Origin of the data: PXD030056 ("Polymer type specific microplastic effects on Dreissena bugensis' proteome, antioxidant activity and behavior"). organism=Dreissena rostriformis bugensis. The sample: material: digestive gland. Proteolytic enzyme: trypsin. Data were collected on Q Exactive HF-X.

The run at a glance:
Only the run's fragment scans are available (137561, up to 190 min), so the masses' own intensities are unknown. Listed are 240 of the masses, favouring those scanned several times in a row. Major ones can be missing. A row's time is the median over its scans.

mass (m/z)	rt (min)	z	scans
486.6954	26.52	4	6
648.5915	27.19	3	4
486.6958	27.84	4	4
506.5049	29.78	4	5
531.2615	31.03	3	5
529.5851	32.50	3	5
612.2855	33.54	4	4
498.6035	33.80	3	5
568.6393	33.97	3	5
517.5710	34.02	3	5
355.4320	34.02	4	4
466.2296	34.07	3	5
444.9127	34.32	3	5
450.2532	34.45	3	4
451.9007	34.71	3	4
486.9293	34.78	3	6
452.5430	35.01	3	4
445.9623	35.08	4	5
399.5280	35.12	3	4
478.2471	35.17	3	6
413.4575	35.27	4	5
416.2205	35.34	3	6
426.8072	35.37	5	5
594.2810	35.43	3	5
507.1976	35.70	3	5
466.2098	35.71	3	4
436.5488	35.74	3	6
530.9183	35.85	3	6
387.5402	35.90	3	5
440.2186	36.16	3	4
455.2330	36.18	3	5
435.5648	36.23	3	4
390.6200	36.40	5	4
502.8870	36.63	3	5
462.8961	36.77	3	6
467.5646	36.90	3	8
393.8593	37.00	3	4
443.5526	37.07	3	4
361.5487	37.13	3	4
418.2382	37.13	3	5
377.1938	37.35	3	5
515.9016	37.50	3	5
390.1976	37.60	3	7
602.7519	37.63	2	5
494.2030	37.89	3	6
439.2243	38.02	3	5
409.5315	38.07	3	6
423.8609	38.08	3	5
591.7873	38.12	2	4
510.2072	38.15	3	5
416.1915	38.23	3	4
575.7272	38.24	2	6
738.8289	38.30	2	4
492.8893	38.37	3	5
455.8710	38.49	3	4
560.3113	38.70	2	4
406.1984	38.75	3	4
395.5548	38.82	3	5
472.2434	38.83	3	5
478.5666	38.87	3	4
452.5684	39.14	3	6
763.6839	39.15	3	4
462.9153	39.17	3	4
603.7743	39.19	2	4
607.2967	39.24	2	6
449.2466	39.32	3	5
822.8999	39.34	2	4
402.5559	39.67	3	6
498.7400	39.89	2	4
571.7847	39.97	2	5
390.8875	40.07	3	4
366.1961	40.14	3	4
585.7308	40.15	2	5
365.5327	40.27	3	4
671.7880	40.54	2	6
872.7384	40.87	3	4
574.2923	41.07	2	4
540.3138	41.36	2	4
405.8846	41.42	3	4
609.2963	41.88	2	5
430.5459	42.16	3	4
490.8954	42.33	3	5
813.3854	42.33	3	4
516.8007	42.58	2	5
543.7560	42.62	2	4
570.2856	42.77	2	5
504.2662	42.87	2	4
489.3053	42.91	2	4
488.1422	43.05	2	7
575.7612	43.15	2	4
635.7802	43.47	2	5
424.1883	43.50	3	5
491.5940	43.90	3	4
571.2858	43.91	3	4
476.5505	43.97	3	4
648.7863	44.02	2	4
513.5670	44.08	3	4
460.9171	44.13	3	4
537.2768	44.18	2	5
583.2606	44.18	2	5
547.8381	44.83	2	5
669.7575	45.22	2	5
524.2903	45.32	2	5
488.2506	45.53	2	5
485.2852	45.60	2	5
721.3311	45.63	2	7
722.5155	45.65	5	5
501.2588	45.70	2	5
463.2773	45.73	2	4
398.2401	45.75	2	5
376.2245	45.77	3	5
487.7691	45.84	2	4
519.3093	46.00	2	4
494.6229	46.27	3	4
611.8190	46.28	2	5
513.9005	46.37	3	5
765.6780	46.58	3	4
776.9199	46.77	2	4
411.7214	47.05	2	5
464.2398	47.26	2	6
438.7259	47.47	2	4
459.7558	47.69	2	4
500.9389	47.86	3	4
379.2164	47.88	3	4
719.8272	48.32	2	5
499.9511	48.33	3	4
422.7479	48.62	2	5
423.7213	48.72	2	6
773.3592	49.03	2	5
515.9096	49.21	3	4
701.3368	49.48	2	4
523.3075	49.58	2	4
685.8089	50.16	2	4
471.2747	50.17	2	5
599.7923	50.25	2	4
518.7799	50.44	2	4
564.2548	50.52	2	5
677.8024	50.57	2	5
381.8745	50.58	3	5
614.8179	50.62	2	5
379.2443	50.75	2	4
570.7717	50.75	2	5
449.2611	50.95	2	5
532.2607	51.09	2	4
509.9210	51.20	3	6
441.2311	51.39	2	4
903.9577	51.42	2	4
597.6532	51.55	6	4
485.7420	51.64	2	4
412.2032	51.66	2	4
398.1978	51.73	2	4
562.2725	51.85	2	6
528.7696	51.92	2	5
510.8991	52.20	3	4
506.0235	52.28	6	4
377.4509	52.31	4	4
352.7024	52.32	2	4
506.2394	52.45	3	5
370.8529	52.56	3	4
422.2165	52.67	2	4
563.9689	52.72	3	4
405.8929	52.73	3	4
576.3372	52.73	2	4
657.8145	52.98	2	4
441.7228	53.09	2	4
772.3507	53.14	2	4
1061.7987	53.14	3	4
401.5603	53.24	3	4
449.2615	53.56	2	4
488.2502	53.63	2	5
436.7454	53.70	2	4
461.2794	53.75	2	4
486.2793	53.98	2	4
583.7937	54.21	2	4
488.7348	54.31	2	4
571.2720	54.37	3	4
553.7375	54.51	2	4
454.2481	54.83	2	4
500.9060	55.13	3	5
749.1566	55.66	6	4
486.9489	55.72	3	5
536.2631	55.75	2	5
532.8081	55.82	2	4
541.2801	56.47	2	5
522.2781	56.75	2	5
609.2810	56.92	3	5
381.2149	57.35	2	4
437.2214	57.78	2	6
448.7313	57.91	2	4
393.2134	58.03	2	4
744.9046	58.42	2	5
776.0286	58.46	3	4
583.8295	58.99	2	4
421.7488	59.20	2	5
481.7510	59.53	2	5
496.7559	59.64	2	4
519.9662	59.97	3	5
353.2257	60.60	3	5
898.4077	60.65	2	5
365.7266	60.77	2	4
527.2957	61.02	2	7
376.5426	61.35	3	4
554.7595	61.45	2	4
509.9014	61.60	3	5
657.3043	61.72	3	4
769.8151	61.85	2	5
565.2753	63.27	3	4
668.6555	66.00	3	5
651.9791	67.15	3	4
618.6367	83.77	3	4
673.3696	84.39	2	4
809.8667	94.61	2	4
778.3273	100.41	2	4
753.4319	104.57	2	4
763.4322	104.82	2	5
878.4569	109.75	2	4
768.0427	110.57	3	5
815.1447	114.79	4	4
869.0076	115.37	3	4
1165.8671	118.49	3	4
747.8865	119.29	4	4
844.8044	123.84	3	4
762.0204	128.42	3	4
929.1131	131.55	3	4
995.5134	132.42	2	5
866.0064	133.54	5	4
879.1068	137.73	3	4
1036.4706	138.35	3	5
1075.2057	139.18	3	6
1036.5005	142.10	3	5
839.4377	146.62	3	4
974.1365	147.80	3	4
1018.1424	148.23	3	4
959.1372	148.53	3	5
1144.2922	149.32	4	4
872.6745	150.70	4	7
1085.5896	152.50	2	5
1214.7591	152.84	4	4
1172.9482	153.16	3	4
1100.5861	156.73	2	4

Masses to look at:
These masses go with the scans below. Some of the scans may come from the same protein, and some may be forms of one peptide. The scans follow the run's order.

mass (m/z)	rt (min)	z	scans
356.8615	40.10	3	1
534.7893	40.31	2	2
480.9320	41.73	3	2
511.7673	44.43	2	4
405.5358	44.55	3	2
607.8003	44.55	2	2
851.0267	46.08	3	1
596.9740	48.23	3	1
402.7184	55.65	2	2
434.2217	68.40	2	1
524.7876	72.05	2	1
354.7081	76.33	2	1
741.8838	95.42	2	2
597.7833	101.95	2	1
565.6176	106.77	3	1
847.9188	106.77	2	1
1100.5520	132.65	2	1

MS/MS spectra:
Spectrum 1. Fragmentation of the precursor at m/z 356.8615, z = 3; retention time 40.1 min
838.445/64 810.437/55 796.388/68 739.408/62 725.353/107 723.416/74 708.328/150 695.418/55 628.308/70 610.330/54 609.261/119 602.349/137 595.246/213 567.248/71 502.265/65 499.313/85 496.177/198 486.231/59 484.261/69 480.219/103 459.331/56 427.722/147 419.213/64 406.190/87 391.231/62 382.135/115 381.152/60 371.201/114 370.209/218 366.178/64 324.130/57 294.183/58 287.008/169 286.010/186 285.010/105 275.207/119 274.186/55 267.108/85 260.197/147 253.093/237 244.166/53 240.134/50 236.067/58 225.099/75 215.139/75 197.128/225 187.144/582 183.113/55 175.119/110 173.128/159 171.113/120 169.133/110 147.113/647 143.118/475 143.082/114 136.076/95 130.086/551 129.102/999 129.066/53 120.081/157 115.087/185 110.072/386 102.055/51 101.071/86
Peptide candidates: none found

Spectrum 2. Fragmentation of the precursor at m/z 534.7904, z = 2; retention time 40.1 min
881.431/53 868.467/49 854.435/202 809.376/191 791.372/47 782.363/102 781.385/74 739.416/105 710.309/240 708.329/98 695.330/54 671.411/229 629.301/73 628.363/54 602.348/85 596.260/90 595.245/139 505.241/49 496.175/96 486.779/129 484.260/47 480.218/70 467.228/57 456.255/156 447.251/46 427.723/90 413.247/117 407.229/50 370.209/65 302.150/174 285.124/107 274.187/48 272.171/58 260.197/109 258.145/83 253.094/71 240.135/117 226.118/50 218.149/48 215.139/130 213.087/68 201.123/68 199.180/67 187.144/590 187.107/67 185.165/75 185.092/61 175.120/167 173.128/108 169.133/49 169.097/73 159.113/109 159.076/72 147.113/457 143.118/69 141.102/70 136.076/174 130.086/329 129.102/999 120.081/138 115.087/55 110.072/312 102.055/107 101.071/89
Peptide candidates: no reliable match

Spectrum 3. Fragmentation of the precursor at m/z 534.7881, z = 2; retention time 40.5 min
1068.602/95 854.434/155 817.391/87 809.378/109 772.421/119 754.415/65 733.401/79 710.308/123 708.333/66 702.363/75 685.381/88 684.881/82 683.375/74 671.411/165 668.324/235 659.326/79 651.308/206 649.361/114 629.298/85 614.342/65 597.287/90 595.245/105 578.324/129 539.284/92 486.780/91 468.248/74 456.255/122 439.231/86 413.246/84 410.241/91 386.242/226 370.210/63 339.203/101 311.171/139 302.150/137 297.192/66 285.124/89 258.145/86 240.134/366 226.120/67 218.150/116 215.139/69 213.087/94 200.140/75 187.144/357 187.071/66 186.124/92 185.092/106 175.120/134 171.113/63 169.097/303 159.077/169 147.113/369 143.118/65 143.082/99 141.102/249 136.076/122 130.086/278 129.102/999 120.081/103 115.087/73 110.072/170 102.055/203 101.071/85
Peptide candidates: unassigned

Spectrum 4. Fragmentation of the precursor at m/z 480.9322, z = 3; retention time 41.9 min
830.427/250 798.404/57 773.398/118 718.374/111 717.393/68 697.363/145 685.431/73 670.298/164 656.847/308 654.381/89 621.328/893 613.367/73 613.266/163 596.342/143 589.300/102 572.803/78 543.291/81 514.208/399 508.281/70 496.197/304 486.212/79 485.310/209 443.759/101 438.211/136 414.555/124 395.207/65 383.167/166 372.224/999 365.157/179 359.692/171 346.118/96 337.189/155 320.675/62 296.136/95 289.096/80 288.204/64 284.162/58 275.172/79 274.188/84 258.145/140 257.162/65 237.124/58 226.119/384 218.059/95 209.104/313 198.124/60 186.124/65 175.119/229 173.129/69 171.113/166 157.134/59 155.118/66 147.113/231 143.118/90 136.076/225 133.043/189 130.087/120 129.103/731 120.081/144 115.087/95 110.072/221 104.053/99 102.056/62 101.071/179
Peptide candidates: no reliable match

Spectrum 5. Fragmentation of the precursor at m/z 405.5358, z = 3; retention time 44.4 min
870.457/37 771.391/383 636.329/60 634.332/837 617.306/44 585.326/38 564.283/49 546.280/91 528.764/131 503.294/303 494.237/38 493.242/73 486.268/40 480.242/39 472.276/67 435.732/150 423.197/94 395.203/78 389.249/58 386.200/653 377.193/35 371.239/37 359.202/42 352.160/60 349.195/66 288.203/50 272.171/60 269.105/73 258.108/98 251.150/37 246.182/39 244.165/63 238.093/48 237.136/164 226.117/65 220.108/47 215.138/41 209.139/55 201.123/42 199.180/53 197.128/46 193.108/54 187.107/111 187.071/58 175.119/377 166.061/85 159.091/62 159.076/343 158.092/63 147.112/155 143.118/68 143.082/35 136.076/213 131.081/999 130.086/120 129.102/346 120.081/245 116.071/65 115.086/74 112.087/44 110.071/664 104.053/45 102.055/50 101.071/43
Peptide candidates: {"SAADVHMNTLR": 0.99}
Peak identities: 131.081 [a2] | 634.332 [y5] | 110.071 [imm H] | 386.200 [y6++] | 771.391 [y6] | 175.119 [y1] | 159.076 [b2] | 503.294 [y4] | 237.136 [int(VH)] | 435.732 [y7++] | 528.764 [y9++] | 258.108 [int(AAD)] | 423.197 [int(ADVH)] | 115.086 [int(AA-CO)] | 493.242 [y8++] | 269.105 [int(HM)] | 158.092 [y1-NH3] | 352.160 [int(DVH)] | 187.071 [int(AD)] | 389.249 [y3] | 209.139 [int(VH-CO)] | 288.203 [y2] | 564.283 [y10++] | 197.128 [int(TL-H2O)] | 104.053 [imm M] | 112.087 [imm R-NH3] | 617.306 [y5-NH3] | 215.138 [int(TL)] | 486.268 [y4-NH3] | 371.239 [y3-H2O] | 870.457 [y7] | 377.193 [y6-H2O++] | 143.082 [int(AA)]

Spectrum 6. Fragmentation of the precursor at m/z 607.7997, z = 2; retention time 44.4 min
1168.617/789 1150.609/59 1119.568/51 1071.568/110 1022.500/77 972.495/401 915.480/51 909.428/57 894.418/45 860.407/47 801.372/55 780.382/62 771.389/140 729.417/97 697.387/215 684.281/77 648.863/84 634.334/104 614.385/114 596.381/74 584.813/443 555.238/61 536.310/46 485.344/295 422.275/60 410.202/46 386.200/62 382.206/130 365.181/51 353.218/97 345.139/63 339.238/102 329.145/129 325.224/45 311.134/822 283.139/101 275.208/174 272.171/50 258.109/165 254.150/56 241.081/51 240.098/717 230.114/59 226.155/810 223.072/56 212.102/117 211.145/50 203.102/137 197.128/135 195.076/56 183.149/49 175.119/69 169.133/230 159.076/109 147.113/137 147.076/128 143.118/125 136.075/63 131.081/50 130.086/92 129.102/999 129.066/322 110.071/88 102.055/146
The same neutral mass as scan 5, at another charge and at about the same time. The peaks in common include that scan's b2, y1, y5, y6 and y6++.
Peptide candidates: {"SAADVHMNTLR": 0.90}
Peak identities: 771.389 [y6] | 212.102 [b3-H2O] | 159.076 [b2] | 634.334 [y5] | 110.071 [imm H] | 175.119 [y1] | 345.139 [b4] | 386.200 [y6++] | 230.114 [b3] | 131.081 [a2]

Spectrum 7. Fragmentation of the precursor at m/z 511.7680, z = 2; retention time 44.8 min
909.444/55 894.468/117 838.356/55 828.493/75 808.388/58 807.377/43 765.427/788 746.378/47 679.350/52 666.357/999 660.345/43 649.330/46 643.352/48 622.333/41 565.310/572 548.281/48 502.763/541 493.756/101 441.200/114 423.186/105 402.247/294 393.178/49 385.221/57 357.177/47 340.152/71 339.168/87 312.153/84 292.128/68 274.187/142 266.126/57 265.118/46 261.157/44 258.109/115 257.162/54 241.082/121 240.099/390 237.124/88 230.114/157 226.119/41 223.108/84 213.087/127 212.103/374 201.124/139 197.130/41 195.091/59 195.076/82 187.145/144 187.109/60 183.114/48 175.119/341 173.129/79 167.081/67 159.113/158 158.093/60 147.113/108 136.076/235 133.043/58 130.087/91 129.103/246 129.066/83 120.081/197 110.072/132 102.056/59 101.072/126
Peptide candidates: {"QEVTYQVR": 0.99}
Peak identities: 666.357 [y5] | 765.427 [y6] | 565.310 [y4] | 502.763 [prec-H2O++] | 240.099 [b2-H2O] | 175.119 [y1] | 402.247 [y3] | 136.076 [imm Y] | 230.114 [a2] | 274.187 [y2] | 201.124 [int(VT)] | 101.072 [a1] | 241.082 [b2-NH3] | 894.468 [y7] | 258.109 [b2] | 441.200 [b4-NH3] | 237.124 [int(TY-CO)] | 339.168 [b3-H2O] | 173.129 [int(VT-CO)] | 340.152 [b3-NH3] | 292.128 [int(YQ)] | 158.093 [y1-NH3] | 102.056 [imm E] | 385.221 [y3-NH3] | 257.162 [y2-NH3] | 393.178 [int(TYQ)] | 548.281 [y4-NH3] | 183.114 [int(VT-H2O)] | 357.177 [b3] | 649.330 [y5-NH3] | 265.118 [int(TY)]

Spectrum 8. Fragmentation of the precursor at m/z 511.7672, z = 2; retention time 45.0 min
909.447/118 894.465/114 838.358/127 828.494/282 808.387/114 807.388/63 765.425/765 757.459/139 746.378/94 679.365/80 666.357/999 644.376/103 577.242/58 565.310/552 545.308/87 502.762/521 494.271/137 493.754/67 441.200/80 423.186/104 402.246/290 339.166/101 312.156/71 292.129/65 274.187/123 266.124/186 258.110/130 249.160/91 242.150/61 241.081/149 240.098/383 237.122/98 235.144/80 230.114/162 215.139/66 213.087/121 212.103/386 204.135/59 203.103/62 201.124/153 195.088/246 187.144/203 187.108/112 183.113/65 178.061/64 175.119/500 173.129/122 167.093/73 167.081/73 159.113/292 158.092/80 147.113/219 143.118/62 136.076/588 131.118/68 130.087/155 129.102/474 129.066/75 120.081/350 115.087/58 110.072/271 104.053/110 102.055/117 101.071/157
Same precursor as scan 7 and at about the same time. The peaks in common include that scan's b2, y1, y2, y3, y4, y5, y6 and y7.
Peptide candidates: {"QEVTYQVR": 0.99}
Peak identities: 666.357 [y5] | 765.425 [y6] | 136.076 [imm Y] | 565.310 [y4] | 502.762 [prec-H2O++] | 175.119 [y1] | 240.098 [b2-H2O] | 402.246 [y3] | 230.114 [a2] | 101.071 [a1] | 201.124 [int(VT)] | 241.081 [b2-NH3] | 258.110 [b2] | 274.187 [y2] | 173.129 [int(VT-CO)] | 102.055 [imm E] | 894.465 [y7] | 339.166 [b3-H2O] | 158.092 [y1-NH3] | 441.200 [b4-NH3] | 292.129 [int(YQ)] | 183.113 [int(VT-H2O)]

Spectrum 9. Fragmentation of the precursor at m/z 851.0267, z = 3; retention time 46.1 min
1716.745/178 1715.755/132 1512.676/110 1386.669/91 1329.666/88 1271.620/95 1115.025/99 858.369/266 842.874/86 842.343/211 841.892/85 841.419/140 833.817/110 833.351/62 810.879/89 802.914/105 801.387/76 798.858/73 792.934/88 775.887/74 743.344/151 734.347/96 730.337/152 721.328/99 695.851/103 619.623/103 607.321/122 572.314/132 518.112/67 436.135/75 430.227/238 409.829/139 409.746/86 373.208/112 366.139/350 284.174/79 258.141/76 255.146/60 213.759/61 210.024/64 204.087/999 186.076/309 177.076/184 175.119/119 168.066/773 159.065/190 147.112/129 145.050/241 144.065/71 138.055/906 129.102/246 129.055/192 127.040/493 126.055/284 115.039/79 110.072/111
Peptide candidates: not identified

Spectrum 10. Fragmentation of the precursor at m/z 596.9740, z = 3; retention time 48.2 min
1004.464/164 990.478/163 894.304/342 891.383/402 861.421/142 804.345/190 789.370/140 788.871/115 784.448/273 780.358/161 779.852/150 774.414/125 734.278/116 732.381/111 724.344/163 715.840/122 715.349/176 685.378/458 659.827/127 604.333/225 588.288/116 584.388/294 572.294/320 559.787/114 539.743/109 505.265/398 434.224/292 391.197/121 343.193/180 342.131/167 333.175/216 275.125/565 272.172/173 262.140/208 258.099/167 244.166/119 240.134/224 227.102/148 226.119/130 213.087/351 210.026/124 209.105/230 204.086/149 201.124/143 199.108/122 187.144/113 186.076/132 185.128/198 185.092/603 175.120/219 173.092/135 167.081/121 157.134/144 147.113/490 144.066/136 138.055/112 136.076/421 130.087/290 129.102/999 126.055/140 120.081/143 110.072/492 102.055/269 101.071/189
Peptide candidates: {"HHPSIIVLSGNNENEK via the M+1 peak": 0.90}
Peak identities: 129.102 [y1-H2O] | 275.125 [b2] | 110.072 [imm H] | 147.113 [y1] | 685.378 [b6] | 891.383 [y8] | 505.265 [y14+++] | 572.294 [b5] | 130.087 [y1-NH3] | 784.448 [b7] | 102.055 [imm E] | 804.345 [y7] | 343.193 [b6++] | 1004.464 [y9]

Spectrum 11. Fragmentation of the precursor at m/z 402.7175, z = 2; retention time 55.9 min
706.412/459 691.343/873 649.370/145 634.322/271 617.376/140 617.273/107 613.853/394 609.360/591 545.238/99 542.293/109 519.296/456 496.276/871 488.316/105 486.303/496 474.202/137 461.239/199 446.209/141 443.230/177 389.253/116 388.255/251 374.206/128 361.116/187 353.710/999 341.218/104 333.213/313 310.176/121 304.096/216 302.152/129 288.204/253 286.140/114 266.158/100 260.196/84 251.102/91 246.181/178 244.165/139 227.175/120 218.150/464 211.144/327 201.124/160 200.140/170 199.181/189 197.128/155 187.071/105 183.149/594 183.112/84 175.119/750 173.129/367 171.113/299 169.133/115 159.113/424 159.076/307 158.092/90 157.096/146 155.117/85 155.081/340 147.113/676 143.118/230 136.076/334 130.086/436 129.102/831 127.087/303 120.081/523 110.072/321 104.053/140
Peptide candidates: {"LGDMGLAK": 0.99}
Peak identities: 691.343 [y7] | 129.102 [y1-H2O] | 147.113 [y1] | 218.150 [y2] | 519.296 [y5] | 130.086 [y1-NH3] | 171.113 [b2] | 634.322 [y6] | 388.255 [y4] | 143.118 [a2] | 304.096 [int(GDM)] | 361.116 [int(GDMG)] | 200.140 [y2-H2O] | 201.124 [y2-NH3] | 446.209 [a5] | 104.053 [imm M] | 474.202 [b5] | 302.152 [int(MGL)] | 286.140 [b3]

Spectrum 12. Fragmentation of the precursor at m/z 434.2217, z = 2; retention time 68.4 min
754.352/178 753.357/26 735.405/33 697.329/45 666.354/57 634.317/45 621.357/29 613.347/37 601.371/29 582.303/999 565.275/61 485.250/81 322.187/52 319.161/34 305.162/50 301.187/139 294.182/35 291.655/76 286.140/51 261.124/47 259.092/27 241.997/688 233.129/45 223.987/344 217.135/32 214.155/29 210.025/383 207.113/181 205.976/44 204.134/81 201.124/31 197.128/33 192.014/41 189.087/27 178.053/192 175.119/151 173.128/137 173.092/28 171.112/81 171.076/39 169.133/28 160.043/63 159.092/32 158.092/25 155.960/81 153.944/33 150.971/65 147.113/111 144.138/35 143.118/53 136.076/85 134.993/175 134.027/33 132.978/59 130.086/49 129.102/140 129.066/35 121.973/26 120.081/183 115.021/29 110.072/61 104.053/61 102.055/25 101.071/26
Peptide candidates: {"IGDPYFR": 0.99}
Peak identities: 582.303 [y4] | 120.081 [imm F] | 754.352 [y6] | 175.119 [y1] | 136.076 [imm Y] | 171.112 [b2] | 485.250 [y3] | 291.655 [y4++] | 565.275 [y4-NH3] | 143.118 [a2] | 322.187 [y2] | 286.140 [b3] | 305.162 [y2-NH3] | 697.329 [y5] | 158.092 [y1-NH3]

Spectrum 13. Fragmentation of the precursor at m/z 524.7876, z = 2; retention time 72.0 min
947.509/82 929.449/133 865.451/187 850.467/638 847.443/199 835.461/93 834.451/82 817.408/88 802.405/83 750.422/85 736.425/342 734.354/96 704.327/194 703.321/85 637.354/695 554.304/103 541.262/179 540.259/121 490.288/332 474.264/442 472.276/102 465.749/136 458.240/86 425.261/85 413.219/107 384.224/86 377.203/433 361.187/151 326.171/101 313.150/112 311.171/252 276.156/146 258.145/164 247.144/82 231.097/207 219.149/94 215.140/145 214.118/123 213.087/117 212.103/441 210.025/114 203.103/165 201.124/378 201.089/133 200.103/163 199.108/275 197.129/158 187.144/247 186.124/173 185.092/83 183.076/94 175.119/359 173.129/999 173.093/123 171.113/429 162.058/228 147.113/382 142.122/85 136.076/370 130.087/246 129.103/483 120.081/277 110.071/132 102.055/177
Peptide candidates: unknown

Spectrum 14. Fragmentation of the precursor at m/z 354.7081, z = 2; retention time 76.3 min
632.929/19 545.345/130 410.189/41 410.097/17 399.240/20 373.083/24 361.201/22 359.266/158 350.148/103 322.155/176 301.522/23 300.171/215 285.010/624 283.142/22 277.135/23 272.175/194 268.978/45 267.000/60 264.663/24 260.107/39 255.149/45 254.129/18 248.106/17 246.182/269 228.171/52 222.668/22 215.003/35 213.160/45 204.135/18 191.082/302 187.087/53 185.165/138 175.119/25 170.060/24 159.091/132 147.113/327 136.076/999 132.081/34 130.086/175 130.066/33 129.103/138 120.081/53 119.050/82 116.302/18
Peptide candidates: unknown

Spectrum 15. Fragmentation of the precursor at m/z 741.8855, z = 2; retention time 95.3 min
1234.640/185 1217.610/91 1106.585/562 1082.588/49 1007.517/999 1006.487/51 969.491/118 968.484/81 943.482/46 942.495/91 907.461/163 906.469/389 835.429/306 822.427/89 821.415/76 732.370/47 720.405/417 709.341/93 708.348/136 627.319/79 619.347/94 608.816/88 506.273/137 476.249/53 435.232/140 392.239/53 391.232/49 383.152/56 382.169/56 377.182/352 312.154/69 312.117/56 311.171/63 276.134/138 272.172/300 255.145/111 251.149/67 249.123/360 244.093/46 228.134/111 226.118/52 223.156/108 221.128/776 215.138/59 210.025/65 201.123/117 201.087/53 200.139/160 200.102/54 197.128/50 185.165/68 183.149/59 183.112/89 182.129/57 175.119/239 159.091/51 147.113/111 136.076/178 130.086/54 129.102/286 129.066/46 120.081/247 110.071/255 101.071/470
Peptide candidates: {"TFQVTADTLAYPR": 0.99}
Peak identities: 1007.517 [y9] | 221.128 [a2] | 1106.585 [y10] | 101.071 [imm Q] | 720.405 [y6] | 906.469 [y8] | 249.123 [b2] | 377.182 [b3] | 835.429 [y7] | 272.172 [y2] | 120.081 [imm F] | 175.119 [y1] | 1234.640 [y11] | 136.076 [imm Y] | 200.139 [int(QV-CO)] | 435.232 [y3] | 276.134 [int(FQ)] | 506.273 [y4] | 201.123 [int(VT)] | 255.145 [y2-NH3] | 228.134 [int(QV)] | 1217.610 [y11-NH3] | 183.112 [int(VT-H2O)] | 608.816 [y11-H2O++] | 215.138 [int(TL)] | 476.249 [b4] | 197.128 [int(TL-H2O)]

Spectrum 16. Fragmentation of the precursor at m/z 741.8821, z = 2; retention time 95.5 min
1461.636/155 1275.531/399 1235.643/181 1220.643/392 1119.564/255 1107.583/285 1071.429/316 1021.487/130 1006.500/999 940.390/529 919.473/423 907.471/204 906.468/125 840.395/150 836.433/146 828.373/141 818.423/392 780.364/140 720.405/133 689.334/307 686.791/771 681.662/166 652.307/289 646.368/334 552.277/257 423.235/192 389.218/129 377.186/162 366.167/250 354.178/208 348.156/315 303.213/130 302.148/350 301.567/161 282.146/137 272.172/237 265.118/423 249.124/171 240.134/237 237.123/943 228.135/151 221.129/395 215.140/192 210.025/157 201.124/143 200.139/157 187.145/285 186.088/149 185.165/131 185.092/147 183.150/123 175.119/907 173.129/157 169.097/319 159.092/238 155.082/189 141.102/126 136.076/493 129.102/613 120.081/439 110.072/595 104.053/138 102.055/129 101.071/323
The same precursor as scan 15 and at about the same time. Shared peaks include scan 15's b2, b3, y1, y2, y6 and y8.
Peptide candidates: {"TFQVTADTLAYPR": 0.99}
Peak identities: 175.119 [y1] | 136.076 [imm Y] | 120.081 [imm F] | 221.129 [a2] | 101.071 [imm Q] | 272.172 [y2] | 249.124 [b2] | 377.186 [b3] | 720.405 [y6] | 906.468 [y8]

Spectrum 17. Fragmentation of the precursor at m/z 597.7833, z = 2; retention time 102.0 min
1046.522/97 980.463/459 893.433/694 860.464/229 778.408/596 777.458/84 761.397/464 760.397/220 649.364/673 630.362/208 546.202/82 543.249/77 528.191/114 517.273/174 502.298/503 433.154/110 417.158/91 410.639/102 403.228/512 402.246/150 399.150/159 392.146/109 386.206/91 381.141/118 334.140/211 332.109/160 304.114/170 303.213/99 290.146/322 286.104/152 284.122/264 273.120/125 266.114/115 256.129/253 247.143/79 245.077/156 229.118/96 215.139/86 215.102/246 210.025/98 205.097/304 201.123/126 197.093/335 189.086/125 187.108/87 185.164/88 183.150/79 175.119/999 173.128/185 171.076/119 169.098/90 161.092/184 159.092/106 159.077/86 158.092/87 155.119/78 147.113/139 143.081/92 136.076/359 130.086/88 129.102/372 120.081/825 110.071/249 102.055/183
Peptide candidates: {"[+42.0106]-ATSDEFVIDR": 0.99}
Peak identities: 175.119 [y1] | 120.081 [imm F] | 893.433 [y7] | 649.364 [y5] | 778.408 [y6] | 403.228 [y3] | 502.298 [y4] | 980.463 [y8] | 197.093 [b2-H2O] | 290.146 [y2] | 284.122 [b3-H2O] | 215.102 [b2] | 760.397 [y6-H2O] | 161.092 [int(TS-CO)] | 102.055 [imm E] | 304.114 [int(TSD)] | 332.109 [int(SDE)] | 399.150 [b4-H2O] | 245.077 [int(DE)] | 286.104 [int(TSD-H2O)] | 201.123 [int(ID-CO)] | 189.086 [int(TS)] | 273.120 [y2-NH3] | 171.076 [int(TS-H2O)] | 528.191 [b5-H2O] | 433.154 [int(TSDE)] | 392.146 [int(DEF)] | 229.118 [int(ID)] | 417.158 [b4] | 386.206 [y3-NH3] | 187.108 [a2] | 158.092 [y1-NH3] | 546.202 [b5] | 247.143 [int(FV)]

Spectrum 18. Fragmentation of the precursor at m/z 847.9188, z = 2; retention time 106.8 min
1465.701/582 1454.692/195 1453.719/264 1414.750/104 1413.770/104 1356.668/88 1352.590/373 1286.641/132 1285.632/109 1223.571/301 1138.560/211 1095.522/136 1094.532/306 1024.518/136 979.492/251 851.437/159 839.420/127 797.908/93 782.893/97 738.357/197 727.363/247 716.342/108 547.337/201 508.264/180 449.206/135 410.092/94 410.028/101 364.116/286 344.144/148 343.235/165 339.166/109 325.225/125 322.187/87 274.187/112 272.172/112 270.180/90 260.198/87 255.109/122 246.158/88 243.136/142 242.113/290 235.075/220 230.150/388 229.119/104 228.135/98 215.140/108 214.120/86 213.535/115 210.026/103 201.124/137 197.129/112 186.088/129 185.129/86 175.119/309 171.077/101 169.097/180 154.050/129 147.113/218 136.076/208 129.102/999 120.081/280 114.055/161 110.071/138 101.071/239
Peptide candidates: {"TKLEEDQLTEWFR": 0.99}
Peak identities: 1465.701 [y11] | 230.150 [b2] | 1352.590 [y10] | 175.119 [y1] | 1094.532 [y8] | 1223.571 [y9] | 120.081 [imm F] | 979.492 [y7] | 101.071 [imm Q] | 738.357 [y5] | 508.264 [y3] | 343.235 [b3] | 851.437 [y6] | 839.420 [prec-NH3++] | 325.225 [b3-H2O] | 716.342 [b6] | 322.187 [y2]

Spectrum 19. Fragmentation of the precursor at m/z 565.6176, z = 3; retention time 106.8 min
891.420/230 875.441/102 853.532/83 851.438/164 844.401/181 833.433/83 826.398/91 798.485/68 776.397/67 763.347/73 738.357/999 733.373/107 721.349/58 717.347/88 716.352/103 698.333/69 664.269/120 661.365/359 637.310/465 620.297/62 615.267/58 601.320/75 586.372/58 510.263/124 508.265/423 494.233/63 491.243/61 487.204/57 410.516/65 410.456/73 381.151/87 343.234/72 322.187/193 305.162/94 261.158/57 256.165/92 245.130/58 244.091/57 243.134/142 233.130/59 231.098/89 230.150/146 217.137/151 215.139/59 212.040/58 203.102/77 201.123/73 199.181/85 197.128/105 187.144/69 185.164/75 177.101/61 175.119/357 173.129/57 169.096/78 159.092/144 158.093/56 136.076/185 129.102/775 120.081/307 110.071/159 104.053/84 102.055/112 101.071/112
The same neutral mass as scan 18, at another charge and at about the same time. Recurring here: scan 18's b2, b3, b6, y1, y2, y3, y5 and y6.
Peptide candidates: {"TKLEEDQLTEWFR": 0.99}
Peak identities: 738.357 [y5] | 637.310 [y4] | 508.265 [y3] | 175.119 [y1] | 120.081 [imm F] | 322.187 [y2] | 844.401 [b7] | 851.438 [y6] | 230.150 [b2] | 159.092 [imm W] | 243.134 [int(LE)] | 101.071 [imm Q] | 102.055 [imm E] | 197.128 [int(LT-H2O)] | 716.352 [b6] | 305.162 [y2-NH3] | 826.398 [b7-H2O] | 231.098 [int(TE)] | 833.433 [y6-H2O] | 203.102 [int(TE-CO)] | 601.320 [b5] | 343.234 [b3] | 187.144 [int(LT-CO)] | 698.333 [b6-H2O] | 491.243 [y3-NH3] | 215.139 [int(LT)] | 244.091 [int(DQ)] | 487.204 [int(LEED)] | 158.093 [y1-NH3]

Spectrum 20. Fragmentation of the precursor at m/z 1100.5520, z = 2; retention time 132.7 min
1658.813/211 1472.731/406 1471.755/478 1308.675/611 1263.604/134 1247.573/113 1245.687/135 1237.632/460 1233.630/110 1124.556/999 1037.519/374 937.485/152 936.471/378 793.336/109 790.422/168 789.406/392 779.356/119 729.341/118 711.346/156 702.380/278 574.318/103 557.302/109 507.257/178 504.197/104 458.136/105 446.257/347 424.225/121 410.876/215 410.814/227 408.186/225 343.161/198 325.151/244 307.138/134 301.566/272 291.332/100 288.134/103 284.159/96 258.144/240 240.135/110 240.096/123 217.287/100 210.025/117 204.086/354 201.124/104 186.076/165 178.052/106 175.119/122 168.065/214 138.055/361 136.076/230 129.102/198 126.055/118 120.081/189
Peptide candidates: {"VAGPSTWYTLSTFSGAQGLEK": 0.90}
Peak identities: 1124.556 [y11] | 1237.632 [y12] | 789.406 [y8] | 936.471 [y9] | 1037.519 [y10] | 446.257 [y4] | 702.380 [y7] | 258.144 [y2-H2O] | 136.076 [imm Y] | 129.102 [y1-H2O] | 343.161 [int(GPST)] | 120.081 [imm F] | 574.318 [y5]

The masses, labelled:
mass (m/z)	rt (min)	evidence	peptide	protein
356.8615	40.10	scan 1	unknown	-
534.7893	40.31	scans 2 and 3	unknown	-
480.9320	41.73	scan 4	unknown	-
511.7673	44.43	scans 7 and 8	QEVTYQVR	beta-mannosidase (A0A9D3YNA2)
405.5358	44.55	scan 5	SAADVHMNTLR	beta-mannosidase (A0A9D3YNA2)
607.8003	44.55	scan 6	SAADVHMNTLR	beta-mannosidase (A0A9D3YNA2)
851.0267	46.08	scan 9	unknown	-
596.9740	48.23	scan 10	HHPSIIVLSGNNENEK via the M+1 peak	beta-mannosidase (A0A9D3YNA2)
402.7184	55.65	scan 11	LGDMGLAK	non-specific serine/threonine protein kinase (A0A9D4K0U8)
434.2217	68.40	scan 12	IGDPYFR	beta-mannosidase (A0A9D3YNA2)
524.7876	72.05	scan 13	unknown	-
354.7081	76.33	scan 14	unknown	-
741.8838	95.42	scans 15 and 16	TFQVTADTLAYPR	beta-mannosidase (A0A9D3YNA2)
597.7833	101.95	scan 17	[+42.0106]-ATSDEFVIDR	non-specific serine/threonine protein kinase (A0A9D4K0U8)
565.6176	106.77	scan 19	TKLEEDQLTEWFR	non-specific serine/threonine protein kinase (A0A9D4K0U8)
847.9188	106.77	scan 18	TKLEEDQLTEWFR	non-specific serine/threonine protein kinase (A0A9D4K0U8)
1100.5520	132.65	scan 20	VAGPSTWYTLSTFSGAQGLEK	beta-mannosidase (A0A9D3YNA2)

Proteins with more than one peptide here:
- Scans 5, 6, 7, 8, 10, 12, 15, 16 and 20: 6 peptides of beta-mannosidase (DPMN_076550, A0A9D3YNA2, Dreissena polymorpha). These scans cover residues 55-61, 80-92, 376-386, 432-439, 443-458 and 821-841 of its 923 residues.
- Scans 11, 17, 18 and 19: 3 peptides of non-specific serine/threonine protein kinase (DPMN_129770, A0A9D4K0U8, Dreissena polymorpha). These scans cover residues 2-11, 103-115 and 149-156 of its 428 residues.